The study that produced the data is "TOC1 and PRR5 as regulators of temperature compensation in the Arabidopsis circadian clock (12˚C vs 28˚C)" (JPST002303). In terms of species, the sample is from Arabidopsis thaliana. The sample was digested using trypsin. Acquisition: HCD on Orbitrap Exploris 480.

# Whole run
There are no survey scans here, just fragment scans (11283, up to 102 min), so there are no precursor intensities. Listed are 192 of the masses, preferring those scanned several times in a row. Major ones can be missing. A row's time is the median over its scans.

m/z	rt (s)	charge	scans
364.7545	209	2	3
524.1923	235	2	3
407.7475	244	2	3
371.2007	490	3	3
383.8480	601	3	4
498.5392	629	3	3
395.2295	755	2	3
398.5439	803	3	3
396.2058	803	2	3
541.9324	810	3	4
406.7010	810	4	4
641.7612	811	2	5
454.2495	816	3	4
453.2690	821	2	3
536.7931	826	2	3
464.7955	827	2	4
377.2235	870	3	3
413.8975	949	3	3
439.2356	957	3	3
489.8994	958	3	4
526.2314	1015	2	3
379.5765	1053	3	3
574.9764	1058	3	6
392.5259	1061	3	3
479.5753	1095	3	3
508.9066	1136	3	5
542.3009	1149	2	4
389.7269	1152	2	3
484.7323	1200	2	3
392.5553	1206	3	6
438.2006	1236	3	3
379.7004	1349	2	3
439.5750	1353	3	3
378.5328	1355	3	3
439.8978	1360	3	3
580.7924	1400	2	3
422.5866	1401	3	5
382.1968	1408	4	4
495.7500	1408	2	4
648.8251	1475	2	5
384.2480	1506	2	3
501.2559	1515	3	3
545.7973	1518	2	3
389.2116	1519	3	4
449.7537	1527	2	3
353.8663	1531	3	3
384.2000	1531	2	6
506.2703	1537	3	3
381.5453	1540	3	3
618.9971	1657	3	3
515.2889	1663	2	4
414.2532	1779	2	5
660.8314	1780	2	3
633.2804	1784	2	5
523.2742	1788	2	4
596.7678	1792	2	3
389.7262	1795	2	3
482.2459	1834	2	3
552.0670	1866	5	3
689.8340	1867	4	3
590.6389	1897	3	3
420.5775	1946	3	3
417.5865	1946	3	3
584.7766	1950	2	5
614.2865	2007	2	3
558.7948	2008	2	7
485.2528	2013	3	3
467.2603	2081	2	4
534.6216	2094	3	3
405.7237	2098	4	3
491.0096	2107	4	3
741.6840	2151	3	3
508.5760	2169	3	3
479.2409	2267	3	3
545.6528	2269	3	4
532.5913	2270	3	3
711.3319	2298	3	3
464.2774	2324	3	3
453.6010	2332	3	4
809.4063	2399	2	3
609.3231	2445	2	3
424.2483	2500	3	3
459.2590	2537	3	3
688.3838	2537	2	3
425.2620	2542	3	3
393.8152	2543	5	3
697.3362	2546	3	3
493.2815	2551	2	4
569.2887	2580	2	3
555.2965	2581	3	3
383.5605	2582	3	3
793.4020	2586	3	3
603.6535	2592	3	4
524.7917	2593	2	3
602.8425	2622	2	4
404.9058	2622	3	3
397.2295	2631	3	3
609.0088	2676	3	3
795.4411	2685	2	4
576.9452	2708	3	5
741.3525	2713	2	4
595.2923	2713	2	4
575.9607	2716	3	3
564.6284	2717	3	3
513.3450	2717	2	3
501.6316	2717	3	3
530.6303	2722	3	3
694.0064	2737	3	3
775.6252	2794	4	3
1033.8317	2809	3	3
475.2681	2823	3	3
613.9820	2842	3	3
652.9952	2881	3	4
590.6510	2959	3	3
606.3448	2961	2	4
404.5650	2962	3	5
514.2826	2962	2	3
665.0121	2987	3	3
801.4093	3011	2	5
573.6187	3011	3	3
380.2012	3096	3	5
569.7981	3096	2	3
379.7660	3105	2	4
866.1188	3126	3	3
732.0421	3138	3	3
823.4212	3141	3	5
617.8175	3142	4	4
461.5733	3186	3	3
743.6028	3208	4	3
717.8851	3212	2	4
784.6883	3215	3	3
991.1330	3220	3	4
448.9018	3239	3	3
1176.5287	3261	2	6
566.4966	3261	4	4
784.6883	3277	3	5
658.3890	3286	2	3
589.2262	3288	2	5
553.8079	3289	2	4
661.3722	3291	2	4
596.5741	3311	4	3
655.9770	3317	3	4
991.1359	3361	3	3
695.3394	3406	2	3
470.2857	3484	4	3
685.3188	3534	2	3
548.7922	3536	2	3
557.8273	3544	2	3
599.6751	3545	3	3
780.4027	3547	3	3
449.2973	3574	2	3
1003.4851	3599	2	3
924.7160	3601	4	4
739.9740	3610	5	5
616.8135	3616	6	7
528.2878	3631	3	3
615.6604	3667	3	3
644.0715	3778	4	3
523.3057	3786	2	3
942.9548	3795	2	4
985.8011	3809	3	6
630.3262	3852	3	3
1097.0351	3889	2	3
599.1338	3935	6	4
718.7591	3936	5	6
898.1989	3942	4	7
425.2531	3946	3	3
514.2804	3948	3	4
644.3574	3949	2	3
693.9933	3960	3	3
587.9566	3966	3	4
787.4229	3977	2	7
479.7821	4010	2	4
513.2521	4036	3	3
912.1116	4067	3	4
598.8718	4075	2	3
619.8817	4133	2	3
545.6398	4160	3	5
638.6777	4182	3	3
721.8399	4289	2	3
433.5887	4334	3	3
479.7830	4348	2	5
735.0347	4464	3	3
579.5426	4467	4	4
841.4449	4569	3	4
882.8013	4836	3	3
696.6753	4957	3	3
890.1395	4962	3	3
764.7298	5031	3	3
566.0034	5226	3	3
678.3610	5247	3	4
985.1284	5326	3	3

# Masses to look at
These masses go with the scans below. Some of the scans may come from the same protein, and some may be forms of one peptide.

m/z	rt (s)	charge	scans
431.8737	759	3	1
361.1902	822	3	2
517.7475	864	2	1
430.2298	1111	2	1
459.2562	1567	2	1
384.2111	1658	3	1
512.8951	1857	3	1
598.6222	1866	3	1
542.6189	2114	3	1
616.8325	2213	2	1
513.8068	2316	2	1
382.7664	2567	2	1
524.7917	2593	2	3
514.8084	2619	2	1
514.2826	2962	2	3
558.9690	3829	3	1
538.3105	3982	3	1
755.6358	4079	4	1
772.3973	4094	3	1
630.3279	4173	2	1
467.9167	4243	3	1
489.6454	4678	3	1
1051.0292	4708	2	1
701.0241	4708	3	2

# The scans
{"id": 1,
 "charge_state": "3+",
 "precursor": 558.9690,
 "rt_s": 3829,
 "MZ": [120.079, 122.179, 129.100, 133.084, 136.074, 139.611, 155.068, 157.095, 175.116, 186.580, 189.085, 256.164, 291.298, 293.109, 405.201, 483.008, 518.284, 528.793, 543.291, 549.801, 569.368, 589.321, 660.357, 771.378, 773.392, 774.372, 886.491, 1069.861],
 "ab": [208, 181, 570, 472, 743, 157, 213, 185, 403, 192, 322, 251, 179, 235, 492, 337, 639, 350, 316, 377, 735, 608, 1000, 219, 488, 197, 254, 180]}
Candidate peptides:
  TSVKELDLEAALTER (confidence 99%)
From: Protein PLASTID TRANSCRIPTIONALLY ACTIVE 10 (PTAC10, F4JF21)
Fragment ions:
660.357 y6
518.284 y4
589.321 y5
405.201 y3
773.392 b7
175.116 y1
189.085 b2
771.378 y7-18

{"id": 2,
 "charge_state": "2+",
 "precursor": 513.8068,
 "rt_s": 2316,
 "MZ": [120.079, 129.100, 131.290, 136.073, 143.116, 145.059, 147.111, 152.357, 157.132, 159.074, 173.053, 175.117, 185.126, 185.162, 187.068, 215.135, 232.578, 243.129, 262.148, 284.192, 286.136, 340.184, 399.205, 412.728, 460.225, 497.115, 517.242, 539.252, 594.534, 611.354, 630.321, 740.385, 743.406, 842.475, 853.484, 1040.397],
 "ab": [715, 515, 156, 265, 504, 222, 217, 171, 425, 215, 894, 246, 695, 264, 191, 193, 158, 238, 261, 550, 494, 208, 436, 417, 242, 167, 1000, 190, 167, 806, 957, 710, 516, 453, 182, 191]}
Candidate peptides:
  AIVLIGNNGR (confidence 99%)
From: Peroxisomal fatty acid beta-oxidation multifunctional protein AIM1 (AIM1, Q9ZPI6)
Fragment ions:
517.242 y5
630.321 y6
185.126 b2
284.192 b3
743.406 y7
842.475 y8
157.132 a2
175.117 y1
460.225 y4

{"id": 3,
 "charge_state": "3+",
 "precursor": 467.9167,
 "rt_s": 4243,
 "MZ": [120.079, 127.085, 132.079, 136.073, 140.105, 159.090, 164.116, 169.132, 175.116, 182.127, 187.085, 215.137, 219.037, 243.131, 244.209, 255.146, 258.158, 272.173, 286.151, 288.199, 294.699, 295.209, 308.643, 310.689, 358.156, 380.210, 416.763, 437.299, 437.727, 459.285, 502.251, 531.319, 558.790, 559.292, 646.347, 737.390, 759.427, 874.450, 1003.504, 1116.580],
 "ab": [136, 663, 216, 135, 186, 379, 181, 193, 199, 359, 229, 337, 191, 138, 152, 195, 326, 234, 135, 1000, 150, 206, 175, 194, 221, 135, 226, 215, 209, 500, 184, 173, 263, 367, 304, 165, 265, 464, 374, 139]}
Candidate peptides:
  VWLEDLDKDLR (confidence 99%)
From: Protein PLASTID TRANSCRIPTIONALLY ACTIVE 10 (PTAC10, F4JF21)
Fragment ions:
288.199 y2
874.450 y7
159.090 immonium W
1003.504 y8
215.137 int. LE-28
258.158 a2
646.347 y5
759.427 y6
558.790 y9(2+)
358.156 int. LED
437.727 y7(2+)
175.116 y1
502.251 y8(2+)
531.319 y4
1116.580 y9
243.131 int. LE
286.151 b2
380.210 y6(2+)

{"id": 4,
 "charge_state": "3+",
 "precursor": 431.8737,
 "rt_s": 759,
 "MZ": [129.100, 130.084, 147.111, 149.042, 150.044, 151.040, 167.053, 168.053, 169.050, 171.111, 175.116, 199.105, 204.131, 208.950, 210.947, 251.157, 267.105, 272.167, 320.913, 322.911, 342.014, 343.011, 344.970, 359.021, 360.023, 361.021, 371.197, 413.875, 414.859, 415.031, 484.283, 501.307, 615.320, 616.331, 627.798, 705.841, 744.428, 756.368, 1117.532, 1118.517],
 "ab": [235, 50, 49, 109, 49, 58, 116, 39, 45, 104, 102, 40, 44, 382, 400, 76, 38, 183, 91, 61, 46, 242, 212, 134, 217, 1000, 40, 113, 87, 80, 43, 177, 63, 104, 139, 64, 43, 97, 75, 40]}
Candidate peptides:
  KC(+57.02)HVYTM(+15.99)GPGK (confidence 60%)
From: F-box domain-containing protein (C24_LOCUS5963, A0A5S9WR50), if the peptide is right
Fragment ions:
130.084 y1-17
147.111 y1
204.131 y2

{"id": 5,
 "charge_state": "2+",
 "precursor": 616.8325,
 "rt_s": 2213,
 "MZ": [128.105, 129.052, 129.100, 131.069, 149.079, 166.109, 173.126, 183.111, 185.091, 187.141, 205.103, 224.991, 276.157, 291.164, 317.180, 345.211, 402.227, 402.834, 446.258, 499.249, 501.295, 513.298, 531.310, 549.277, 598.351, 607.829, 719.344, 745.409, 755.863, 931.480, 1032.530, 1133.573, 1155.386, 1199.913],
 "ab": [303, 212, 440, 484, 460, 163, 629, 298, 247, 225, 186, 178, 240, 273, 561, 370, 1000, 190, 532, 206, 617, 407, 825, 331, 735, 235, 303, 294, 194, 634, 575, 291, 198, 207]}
Candidate peptides:
  VTTGEMIVGPTK (confidence 99%)
From: ABC transporter G family member 36 (ABCG36, Q9XIE2) (or a close relative)
Fragment ions:
402.227 y4
931.480 y9
173.126 a2
501.295 y5
1032.530 y10
129.100 y1-18
345.211 y3
183.111 b2-18
745.409 y7
1133.573 y11
607.829 p-18(2+)

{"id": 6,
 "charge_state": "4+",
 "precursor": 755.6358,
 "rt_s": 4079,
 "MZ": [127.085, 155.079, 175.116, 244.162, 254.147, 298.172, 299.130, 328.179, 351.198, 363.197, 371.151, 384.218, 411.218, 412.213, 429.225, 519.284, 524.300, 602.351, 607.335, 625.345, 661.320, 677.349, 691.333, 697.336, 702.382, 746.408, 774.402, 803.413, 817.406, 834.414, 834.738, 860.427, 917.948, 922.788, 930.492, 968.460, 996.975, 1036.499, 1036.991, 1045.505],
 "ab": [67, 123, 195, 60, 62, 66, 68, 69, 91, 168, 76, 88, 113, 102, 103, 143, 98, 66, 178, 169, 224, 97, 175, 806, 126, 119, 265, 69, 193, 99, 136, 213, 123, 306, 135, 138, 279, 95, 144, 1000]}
Candidate peptides:
  VGPPPAPSGGLPGTDNSDQARDFALALKDR (confidence 90%)
From: a variant or close relative of Oxygen-evolving enhancer protein 3-1, chloroplastic (PSBQ1, Q9XFT3)
Fragment ions:
1045.505 y19(2+)
697.336 y19(3+)
922.788 y27(3+)
996.975 y18(2+)
860.427 y15(2+)
175.116 y1
817.406 b10
363.197 int. PPPA
1036.991 y19-17(2+)
519.284 b6
968.460 y17(2+)
930.492 b11
702.382 y12(2+)
155.079 int. GP
917.948 y16(2+)
412.213 int. PSGGL
834.414 y24(3+)
1036.499 y19-18(2+)
351.198 b4
371.151 int. PGTD
803.413 y14(2+)
299.130 int. PSGG
127.085 int. GP-28
602.351 y5
254.147 b3

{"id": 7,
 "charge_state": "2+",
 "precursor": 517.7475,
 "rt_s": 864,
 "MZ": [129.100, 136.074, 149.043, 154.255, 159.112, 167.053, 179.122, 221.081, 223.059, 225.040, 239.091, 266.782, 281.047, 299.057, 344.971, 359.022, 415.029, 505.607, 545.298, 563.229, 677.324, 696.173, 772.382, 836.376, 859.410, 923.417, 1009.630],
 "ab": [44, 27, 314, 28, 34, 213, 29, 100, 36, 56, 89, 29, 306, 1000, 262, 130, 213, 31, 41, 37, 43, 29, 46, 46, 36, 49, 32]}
Candidate peptides:
  KDNGGAGGSGSK (confidence 60%)
From: Similarity to Ac-like transposase (T26D22.13, O65237), if the peptide is right
Fragment ions:
677.324 y9

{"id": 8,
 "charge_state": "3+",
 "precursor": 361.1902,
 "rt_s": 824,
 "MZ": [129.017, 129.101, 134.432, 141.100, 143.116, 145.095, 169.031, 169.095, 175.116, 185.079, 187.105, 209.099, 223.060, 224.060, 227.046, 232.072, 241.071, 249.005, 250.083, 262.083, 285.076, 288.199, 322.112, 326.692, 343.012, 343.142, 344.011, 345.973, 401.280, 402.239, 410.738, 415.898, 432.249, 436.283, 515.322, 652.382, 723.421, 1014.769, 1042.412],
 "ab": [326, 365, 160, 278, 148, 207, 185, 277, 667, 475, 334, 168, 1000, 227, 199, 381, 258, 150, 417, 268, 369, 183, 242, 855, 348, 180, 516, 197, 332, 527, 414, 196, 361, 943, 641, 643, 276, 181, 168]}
Candidate peptides:
  TC(+57.02)PAHLQVR (confidence 99%)
From: Pathogenesis-related thaumatin superfamily protein (At2g28790, A0A1P8B068)
Fragment ions:
326.692 y5(2+)
175.116 y1
652.382 y5
515.322 y4
402.239 y3
410.738 y7(2+)
723.421 y6
262.083 b2

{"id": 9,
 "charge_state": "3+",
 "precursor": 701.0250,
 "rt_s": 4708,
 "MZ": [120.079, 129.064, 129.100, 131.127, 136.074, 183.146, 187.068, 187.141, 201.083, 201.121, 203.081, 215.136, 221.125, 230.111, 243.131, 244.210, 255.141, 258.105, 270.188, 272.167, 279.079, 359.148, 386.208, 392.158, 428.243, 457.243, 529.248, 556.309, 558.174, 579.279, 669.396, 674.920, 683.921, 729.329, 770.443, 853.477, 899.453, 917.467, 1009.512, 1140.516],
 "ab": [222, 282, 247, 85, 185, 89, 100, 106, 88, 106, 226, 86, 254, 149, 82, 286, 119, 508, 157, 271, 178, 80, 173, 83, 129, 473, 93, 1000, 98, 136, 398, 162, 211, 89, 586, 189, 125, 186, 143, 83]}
Candidate peptides:
  AGELSAAEIDNLM(+15.99)TIVANPR (confidence 90%)
From: Small ribosomal subunit protein uS13z/uS13y/uS13x (RPS18A, P34788)
Fragment ions:
556.309 y5
770.443 y7
258.105 b3
457.243 y4
669.396 y6
129.064 b2
272.167 y2
853.477 y8-64
917.467 y8
386.208 y3
230.111 a3
899.453 y8-18
255.141 y2-17
201.121 int. LS
187.141 int. TI-28
187.068 int. GE
529.248 b6
729.329 b8
201.083 int. AE
215.136 int. TI
243.131 int. EL
359.148 int. SAAE

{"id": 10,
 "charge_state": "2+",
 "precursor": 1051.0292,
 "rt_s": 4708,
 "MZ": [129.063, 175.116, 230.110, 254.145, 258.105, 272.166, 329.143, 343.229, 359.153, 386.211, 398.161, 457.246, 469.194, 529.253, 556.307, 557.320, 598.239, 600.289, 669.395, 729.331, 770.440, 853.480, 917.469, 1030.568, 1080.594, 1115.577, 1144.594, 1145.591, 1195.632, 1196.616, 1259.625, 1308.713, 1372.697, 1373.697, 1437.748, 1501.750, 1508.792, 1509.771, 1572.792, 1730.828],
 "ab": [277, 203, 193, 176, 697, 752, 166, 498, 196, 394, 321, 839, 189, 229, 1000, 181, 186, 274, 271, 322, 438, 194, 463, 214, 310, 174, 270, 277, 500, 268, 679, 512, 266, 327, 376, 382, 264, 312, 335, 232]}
Same neutral mass as scan 9, at another charge and at about the same time. Shared peaks include scan 9's b8, y2, y3, y4, y5, y6, y7 and y8.
Candidate peptides:
  AGELSAAEIDNLM(+15.99)TIVANPR (confidence 99%)
From: Small ribosomal subunit protein uS13z/uS13y/uS13x (RPS18A, P34788)
Fragment ions:
556.307 y5
457.246 y4
272.166 y2
258.105 b3
1259.625 y11
1308.713 y12-64
1195.632 y11-64
917.469 y8
770.440 y7
386.211 y3
1501.750 y13
1437.748 y13-64
1572.792 y14
1373.697 y12+i
729.331 b8
1080.594 y10-64
1145.591 y10+i
129.063 b2
600.289 b7
669.395 y6
1144.594 y10
1372.697 y12
1508.792 y14-64
529.253 b6
1030.568 y9
175.116 y1
359.153 int. SAAE
853.480 y8-64
230.110 a3

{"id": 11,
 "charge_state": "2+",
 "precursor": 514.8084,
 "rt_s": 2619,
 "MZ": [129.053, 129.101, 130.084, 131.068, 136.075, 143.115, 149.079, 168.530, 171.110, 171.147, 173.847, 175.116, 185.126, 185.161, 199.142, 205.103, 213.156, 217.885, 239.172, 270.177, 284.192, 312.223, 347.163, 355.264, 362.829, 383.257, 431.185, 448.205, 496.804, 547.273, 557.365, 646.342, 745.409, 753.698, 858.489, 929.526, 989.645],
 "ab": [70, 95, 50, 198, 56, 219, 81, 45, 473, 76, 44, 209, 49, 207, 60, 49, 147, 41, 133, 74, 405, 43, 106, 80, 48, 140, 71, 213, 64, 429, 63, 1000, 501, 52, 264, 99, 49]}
Candidate peptides:
  VALVVVTGDR (confidence 99%)
From: ATP synthase gamma chain 1, chloroplastic (ATPC1, Q01908)
Fragment ions:
646.342 y6
745.409 y7
171.110 b2
547.273 y5
284.192 b3
858.489 y8
143.115 a2
448.205 y4
175.116 y1
185.161 int. LV-28
213.156 int. LV
383.257 b4
347.163 y3
929.526 y9
355.264 a4
171.147 int. VV-28
431.185 y4-17
199.142 int. VV
185.126 int. AL
312.223 int. LVV

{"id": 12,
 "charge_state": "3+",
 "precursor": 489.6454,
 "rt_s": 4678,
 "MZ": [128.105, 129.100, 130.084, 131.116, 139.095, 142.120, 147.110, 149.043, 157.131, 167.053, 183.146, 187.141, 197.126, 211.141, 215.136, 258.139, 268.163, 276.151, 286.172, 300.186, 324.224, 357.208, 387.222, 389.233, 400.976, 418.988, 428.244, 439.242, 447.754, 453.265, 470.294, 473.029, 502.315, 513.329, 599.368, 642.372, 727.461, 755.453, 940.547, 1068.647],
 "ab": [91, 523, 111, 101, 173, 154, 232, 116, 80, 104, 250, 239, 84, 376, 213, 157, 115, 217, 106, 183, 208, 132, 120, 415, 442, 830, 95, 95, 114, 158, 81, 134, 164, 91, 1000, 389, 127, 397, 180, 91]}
Candidate peptides:
  ITAIKDIIPILEK (confidence 99%)
From: Chaperonin 60 subunit alpha 1, chloroplastic (CPN60A1, P21238)
Fragment ions:
599.368 y5
129.100 y1-18
389.233 y3
755.453 b7
642.372 b6
211.141 int. IP
183.146 int. IP-28
187.141 a2
147.110 y1
276.151 y2
215.136 b2
324.224 int. IIP
300.186 y5(2+)
940.547 y8
502.315 y4
453.265 int. PILE
258.139 y2-18
357.208 int. IKD
727.461 a7
268.163 b3-18
130.084 y1-17
286.172 b3
428.244 int. AIKD
1068.647 y9
197.126 b2-18

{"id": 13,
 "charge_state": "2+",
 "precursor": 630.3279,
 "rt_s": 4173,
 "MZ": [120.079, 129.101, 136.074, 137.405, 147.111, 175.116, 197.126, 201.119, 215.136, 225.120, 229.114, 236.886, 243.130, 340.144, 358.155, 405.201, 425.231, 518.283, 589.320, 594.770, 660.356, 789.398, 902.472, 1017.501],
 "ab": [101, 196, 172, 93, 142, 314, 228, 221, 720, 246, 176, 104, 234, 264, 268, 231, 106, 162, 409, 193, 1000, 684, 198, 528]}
Against scan 1, this peptide measures about 415.24 Da lighter. Shared peaks include that scan's y1, y3, y4, y5 and y6. Moved by the same mass: scan 1's b7 to 358.155 (b3 here).
Candidate peptides:
  ELDLEAALTER (confidence 99%)
From: Protein PLASTID TRANSCRIPTIONALLY ACTIVE 10 (PTAC10, F4JF21)
Fragment ions:
660.356 y6
215.136 a2
789.398 y7
1017.501 y9
589.320 y5
175.116 y1
358.155 b3
340.144 b3-18
225.120 b2-18
243.130 b2
405.201 y3
201.119 int. LD-28
902.472 y8
229.114 int. LD
518.283 y4

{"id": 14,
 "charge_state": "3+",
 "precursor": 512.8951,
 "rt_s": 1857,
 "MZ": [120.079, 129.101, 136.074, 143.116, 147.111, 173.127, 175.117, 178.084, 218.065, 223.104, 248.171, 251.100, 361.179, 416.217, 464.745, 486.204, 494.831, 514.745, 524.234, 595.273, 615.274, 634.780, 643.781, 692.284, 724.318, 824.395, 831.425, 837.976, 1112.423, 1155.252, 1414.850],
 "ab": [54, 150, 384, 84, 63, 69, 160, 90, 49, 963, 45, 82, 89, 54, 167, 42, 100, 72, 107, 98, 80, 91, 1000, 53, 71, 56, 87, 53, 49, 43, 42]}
Candidate peptides:
  SYGSDRFEAYGER (confidence 99%)
From: hypothetical protein (AT9943_LOCUS19749, A0A7G2FG86)
Fragment ions:
643.781 y11(2+)
223.104 a2
136.074 immonium Y
175.117 y1
524.234 y4
595.273 y5
634.780 y11-18(2+)
361.179 y3
251.100 b2
615.274 y10(2+)
724.318 y6
120.079 immonium F

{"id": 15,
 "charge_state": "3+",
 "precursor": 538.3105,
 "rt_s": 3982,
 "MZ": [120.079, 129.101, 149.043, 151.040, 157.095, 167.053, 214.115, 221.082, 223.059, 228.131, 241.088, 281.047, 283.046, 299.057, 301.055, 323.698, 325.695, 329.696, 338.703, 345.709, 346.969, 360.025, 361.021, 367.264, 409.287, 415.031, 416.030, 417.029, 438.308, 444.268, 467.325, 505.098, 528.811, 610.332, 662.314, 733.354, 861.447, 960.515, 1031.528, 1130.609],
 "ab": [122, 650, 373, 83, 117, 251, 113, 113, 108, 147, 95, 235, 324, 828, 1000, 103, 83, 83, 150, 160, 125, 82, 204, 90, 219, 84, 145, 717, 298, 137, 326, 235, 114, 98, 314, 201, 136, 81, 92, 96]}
Candidate peptides:
  GVLNVVAVKAPGFGER (confidence 90%)
From: Chaperonin 60 subunit alpha 1, chloroplastic (CPN60A1, P21238)
Fragment ions:
129.101 a2
662.314 y6
733.354 y7
861.447 y8
120.079 immonium F
157.095 b2
1130.609 y11
960.515 y9

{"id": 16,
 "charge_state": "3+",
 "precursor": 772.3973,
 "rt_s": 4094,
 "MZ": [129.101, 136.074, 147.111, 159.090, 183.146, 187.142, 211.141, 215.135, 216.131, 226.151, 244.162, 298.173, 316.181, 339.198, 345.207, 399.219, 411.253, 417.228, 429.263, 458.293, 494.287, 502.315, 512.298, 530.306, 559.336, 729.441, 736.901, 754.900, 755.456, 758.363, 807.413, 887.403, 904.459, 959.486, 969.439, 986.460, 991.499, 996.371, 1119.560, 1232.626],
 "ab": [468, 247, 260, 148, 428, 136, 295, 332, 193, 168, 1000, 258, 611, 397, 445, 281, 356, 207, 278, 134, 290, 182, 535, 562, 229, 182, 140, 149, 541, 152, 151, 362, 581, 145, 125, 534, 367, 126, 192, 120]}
Candidate peptides:
  KSLNEGEEVPLQSPEAIEAFK (confidence 90%)
From: Protein PLASTID TRANSCRIPTIONALLY ACTIVE 10 (PTAC10, F4JF21)
Fragment ions:
904.459 y8
986.460 b9
129.101 y1-18
339.198 int. PLQ
991.499 y9
887.403 b8
147.111 y1
216.131 b2
1119.560 y10
758.363 b7
807.413 y7
969.439 b9-17
1232.626 y11

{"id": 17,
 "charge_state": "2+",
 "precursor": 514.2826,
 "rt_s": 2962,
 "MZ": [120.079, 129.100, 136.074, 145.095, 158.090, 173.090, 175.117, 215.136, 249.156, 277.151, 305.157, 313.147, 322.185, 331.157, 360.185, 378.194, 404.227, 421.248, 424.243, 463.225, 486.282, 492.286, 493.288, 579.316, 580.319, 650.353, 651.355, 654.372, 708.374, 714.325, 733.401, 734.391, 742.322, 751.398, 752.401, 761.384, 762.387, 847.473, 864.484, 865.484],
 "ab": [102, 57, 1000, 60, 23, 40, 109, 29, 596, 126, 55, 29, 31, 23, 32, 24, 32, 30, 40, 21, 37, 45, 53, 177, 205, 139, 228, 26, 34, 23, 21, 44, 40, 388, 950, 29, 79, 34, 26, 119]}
Candidate peptides:
  YLTASAVFR (confidence 99%)
From: Tubulin beta-4 chain (TUBB4, P24636) (or a close relative)
Fragment ions:
136.074 immonium Y
249.156 a2
751.398 y7
579.316 y5
650.353 y6
277.151 b2
175.117 y1
120.079 immonium F
145.095 int. TA-28
305.157 y2-17
492.286 y4
173.090 int. TA
360.185 b3-18
404.227 y3-17
322.185 y2
421.248 y3
215.136 int. LT
864.484 y8
378.194 b3
331.157 int. TASA
158.090 y1-17

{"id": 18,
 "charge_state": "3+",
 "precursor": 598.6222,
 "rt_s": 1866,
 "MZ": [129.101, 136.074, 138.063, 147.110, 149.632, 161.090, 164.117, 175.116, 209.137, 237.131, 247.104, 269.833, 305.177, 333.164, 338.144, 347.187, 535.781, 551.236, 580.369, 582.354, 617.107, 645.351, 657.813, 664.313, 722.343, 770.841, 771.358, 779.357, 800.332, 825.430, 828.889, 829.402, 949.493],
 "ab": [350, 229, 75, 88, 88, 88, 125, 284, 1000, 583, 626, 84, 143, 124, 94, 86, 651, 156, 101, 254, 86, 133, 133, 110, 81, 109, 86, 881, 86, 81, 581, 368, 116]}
Candidate peptides:
  HVNEEDGATFYVTRR (confidence 90%)
From: Uncharacterized protein T12C14_230 (T12C14_230, Q9LZN7)
Fragment ions:
209.137 a2
779.357 y13(2+)
535.781 y9(2+)
237.131 b2
828.889 y14(2+)
175.116 y1
136.074 immonium Y
657.813 y11(2+)
333.164 b3-18
770.841 y13-17(2+)
722.343 y12(2+)

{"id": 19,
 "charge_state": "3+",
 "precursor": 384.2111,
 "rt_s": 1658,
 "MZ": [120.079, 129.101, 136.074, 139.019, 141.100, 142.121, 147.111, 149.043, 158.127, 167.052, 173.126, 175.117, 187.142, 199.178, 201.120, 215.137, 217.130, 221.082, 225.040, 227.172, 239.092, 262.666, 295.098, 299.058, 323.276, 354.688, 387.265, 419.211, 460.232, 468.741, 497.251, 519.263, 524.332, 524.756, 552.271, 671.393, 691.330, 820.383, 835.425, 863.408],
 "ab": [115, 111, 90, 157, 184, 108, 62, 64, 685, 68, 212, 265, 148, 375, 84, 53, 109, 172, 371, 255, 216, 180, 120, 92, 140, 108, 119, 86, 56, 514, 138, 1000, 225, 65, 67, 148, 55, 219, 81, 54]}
Candidate peptides:
  LTVERETFR (confidence 99%)
From: ATP synthase gamma chain 1, chloroplastic (ATPC1, Q01908)
Fragment ions:
519.263 y8(2+)
468.741 y7(2+)
175.117 y1
820.383 y6-17
187.142 a2
120.079 immonium F
354.688 y5(2+)
419.211 y6(2+)
552.271 y4
460.232 y7-17(2+)
215.137 b2

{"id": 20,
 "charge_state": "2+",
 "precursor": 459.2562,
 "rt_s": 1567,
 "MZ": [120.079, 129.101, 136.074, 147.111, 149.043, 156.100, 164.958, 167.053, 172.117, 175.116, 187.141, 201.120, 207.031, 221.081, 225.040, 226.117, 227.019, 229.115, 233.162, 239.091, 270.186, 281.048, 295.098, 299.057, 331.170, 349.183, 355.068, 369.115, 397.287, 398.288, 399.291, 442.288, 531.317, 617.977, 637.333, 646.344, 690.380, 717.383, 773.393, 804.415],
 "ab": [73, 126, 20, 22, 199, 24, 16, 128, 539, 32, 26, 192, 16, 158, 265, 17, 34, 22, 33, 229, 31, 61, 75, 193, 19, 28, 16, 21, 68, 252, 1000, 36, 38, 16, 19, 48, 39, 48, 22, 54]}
Candidate peptides:
  LSADAATIR (confidence 90%)
From: ABC transporter B family member 4 (ABCB4, O80725)
Fragment ions:
201.120 b2
804.415 y8
717.383 y7
646.344 y6
531.317 y5
175.116 y1

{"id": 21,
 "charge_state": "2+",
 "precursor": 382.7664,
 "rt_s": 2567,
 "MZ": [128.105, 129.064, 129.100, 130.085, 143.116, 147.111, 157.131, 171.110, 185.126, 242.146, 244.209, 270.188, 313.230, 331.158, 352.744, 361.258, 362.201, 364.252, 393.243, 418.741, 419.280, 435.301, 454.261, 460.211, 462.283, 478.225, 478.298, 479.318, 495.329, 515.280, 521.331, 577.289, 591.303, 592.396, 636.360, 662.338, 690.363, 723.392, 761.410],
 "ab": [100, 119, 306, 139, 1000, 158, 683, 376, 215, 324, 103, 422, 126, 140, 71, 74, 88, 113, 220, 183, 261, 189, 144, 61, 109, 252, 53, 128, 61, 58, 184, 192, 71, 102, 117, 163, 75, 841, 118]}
Candidate peptides: not identified

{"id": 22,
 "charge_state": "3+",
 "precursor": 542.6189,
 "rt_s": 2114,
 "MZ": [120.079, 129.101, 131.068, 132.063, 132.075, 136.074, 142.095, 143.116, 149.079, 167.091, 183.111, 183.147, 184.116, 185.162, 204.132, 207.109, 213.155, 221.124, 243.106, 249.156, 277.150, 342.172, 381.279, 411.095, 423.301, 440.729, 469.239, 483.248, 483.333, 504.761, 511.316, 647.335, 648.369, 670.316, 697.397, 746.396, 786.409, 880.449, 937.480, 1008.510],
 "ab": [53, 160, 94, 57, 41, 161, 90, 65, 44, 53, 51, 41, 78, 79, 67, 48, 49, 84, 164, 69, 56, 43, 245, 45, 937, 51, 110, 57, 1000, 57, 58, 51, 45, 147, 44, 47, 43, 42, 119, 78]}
Candidate peptides:
  GGQVIYAGPLGQNSHK (confidence 90%)
From: ABC transporter G family member 36 (ABCG36, Q9XIE2) (or a close relative)
Fragment ions:
243.106 b3
136.074 immonium Y
129.101 y1-18
670.316 y6
937.480 y9
469.239 y9(2+)
1008.510 y10
504.761 y10(2+)
440.729 y8(2+)
342.172 b4
880.449 y8

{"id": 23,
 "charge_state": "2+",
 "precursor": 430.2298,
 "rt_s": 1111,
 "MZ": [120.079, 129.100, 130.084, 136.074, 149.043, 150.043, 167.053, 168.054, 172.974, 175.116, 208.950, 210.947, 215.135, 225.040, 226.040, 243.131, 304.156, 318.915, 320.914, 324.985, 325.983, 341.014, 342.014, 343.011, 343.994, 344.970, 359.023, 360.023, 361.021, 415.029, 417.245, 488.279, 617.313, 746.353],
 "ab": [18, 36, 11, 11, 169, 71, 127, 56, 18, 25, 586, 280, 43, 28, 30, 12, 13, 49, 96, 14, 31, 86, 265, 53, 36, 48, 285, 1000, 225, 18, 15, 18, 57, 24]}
Candidate peptides:
  LEEAIER (confidence 90%)
From: WIT1/2 N-terminal helical bundle domain-containing protein (AXX17_At2g28560, A0A178VW20)
Fragment ions:
617.313 y5
215.135 a2
175.116 y1
746.353 y6
488.279 y4
417.245 y3
304.156 y2
243.131 b2

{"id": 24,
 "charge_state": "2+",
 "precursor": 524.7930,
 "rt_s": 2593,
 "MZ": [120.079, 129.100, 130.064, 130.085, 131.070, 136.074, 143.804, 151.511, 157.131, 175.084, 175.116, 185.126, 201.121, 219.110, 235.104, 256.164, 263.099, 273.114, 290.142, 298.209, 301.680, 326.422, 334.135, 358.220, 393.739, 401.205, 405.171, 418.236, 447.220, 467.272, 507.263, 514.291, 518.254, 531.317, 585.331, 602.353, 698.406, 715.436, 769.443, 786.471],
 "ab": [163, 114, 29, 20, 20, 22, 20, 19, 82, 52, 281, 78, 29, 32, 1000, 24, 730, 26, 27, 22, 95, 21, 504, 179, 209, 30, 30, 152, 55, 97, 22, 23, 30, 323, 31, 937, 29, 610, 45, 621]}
Candidate peptides:
  DFALALKDR (confidence 99%)
From: Oxygen-evolving enhancer protein 3-1, chloroplastic (PSBQ1, Q9XFT3)
Fragment ions:
235.104 a2
602.353 y5
263.099 b2
786.471 y7
715.436 y6
334.135 b3
531.317 y4
175.116 y1
393.739 y7(2+)
358.220 y6(2+)
120.079 immonium F
418.236 y3
467.272 y8(2+)
301.680 y5(2+)
157.131 int. AL-28
185.126 int. AL
447.220 b4
769.443 y7-17
219.110 int. FA
585.331 y5-17
401.205 y3-17
518.254 b5
698.406 y6-17
290.142 y2
273.114 y2-17
256.164 int. ALA
514.291 y4-17
298.209 int. LAL

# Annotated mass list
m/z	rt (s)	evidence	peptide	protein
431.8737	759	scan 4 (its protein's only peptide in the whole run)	KC(+57.02)HVYTM(+15.99)GPGK (uncertain)	F-box domain-containing protein (A0A5S9WR50), if the peptide is right (rests on one peptide)
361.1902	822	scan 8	TC(+57.02)PAHLQVR	Pathogenesis-related thaumatin superfamily protein (A0A1P8B068)
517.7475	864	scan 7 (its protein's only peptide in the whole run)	KDNGGAGGSGSK (uncertain)	T26D22.13, if the peptide is right (rests on one peptide)
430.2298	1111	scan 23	LEEAIER	WIT1/2 N-terminal helical bundle domain-containing protein (A0A178VW20)
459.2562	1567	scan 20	LSADAATIR	ABCB4
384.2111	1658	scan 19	LTVERETFR	ATPC1
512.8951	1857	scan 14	SYGSDRFEAYGER	hypothetical protein (A0A7G2FG86)
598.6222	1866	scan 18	HVNEEDGATFYVTRR	Uncharacterized protein T12C14_230 (Q9LZN7)
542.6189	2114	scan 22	GGQVIYAGPLGQNSHK	ABCG36 (or a close relative)
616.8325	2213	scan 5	VTTGEMIVGPTK	ABCG36 (or a close relative)
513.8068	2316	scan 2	AIVLIGNNGR	AIM1
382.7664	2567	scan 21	no label	-
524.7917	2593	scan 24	DFALALKDR	PSBQ1
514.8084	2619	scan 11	VALVVVTGDR	ATPC1
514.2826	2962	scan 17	YLTASAVFR	TUBB4 (or a close relative)
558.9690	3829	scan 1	TSVKELDLEAALTER	PTAC10
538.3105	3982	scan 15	GVLNVVAVKAPGFGER	CPN60A1
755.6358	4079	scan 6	VGPPPAPSGGLPGTDNSDQARDFALALKDR	a variant or close relative of PSBQ1
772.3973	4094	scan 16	KSLNEGEEVPLQSPEAIEAFK	PTAC10
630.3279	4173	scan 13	ELDLEAALTER	PTAC10
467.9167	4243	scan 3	VWLEDLDKDLR	PTAC10
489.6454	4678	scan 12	ITAIKDIIPILEK	CPN60A1
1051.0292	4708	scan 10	AGELSAAEIDNLM(+15.99)TIVANPR	RPS18A
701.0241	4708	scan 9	AGELSAAEIDNLM(+15.99)TIVANPR	RPS18A

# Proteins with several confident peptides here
- Scans 1, 3, 13 and 16: 4 peptides of Protein PLASTID TRANSCRIPTIONALLY ACTIVE 10 (PTAC10, F4JF21). These scans cover residues 94-114, 194-204 and 464-478 of its 668 residues.
- Scans 5 and 22: 2 peptides of ABC transporter G family member 36 (ABCG36, Q9XIE2). These scans cover residues 351-362 and 1095-1110 of its 1469 residues. Each could also come from a close relative.
- Scans 6 and 24: 2 peptides of Oxygen-evolving enhancer protein 3-1, chloroplastic (PSBQ1, Q9XFT3) or of its close relatives.
- Scans 11 and 19: 2 peptides of ATP synthase gamma chain 1, chloroplastic (ATPC1, Q01908). These scans cover residues 127-136 and 273-281 of its 373 residues.
- Scans 12 and 15: 2 peptides of Chaperonin 60 subunit alpha 1, chloroplastic (CPN60A1, P21238). These scans cover residues 271-283 and 313-328 of its 586 residues.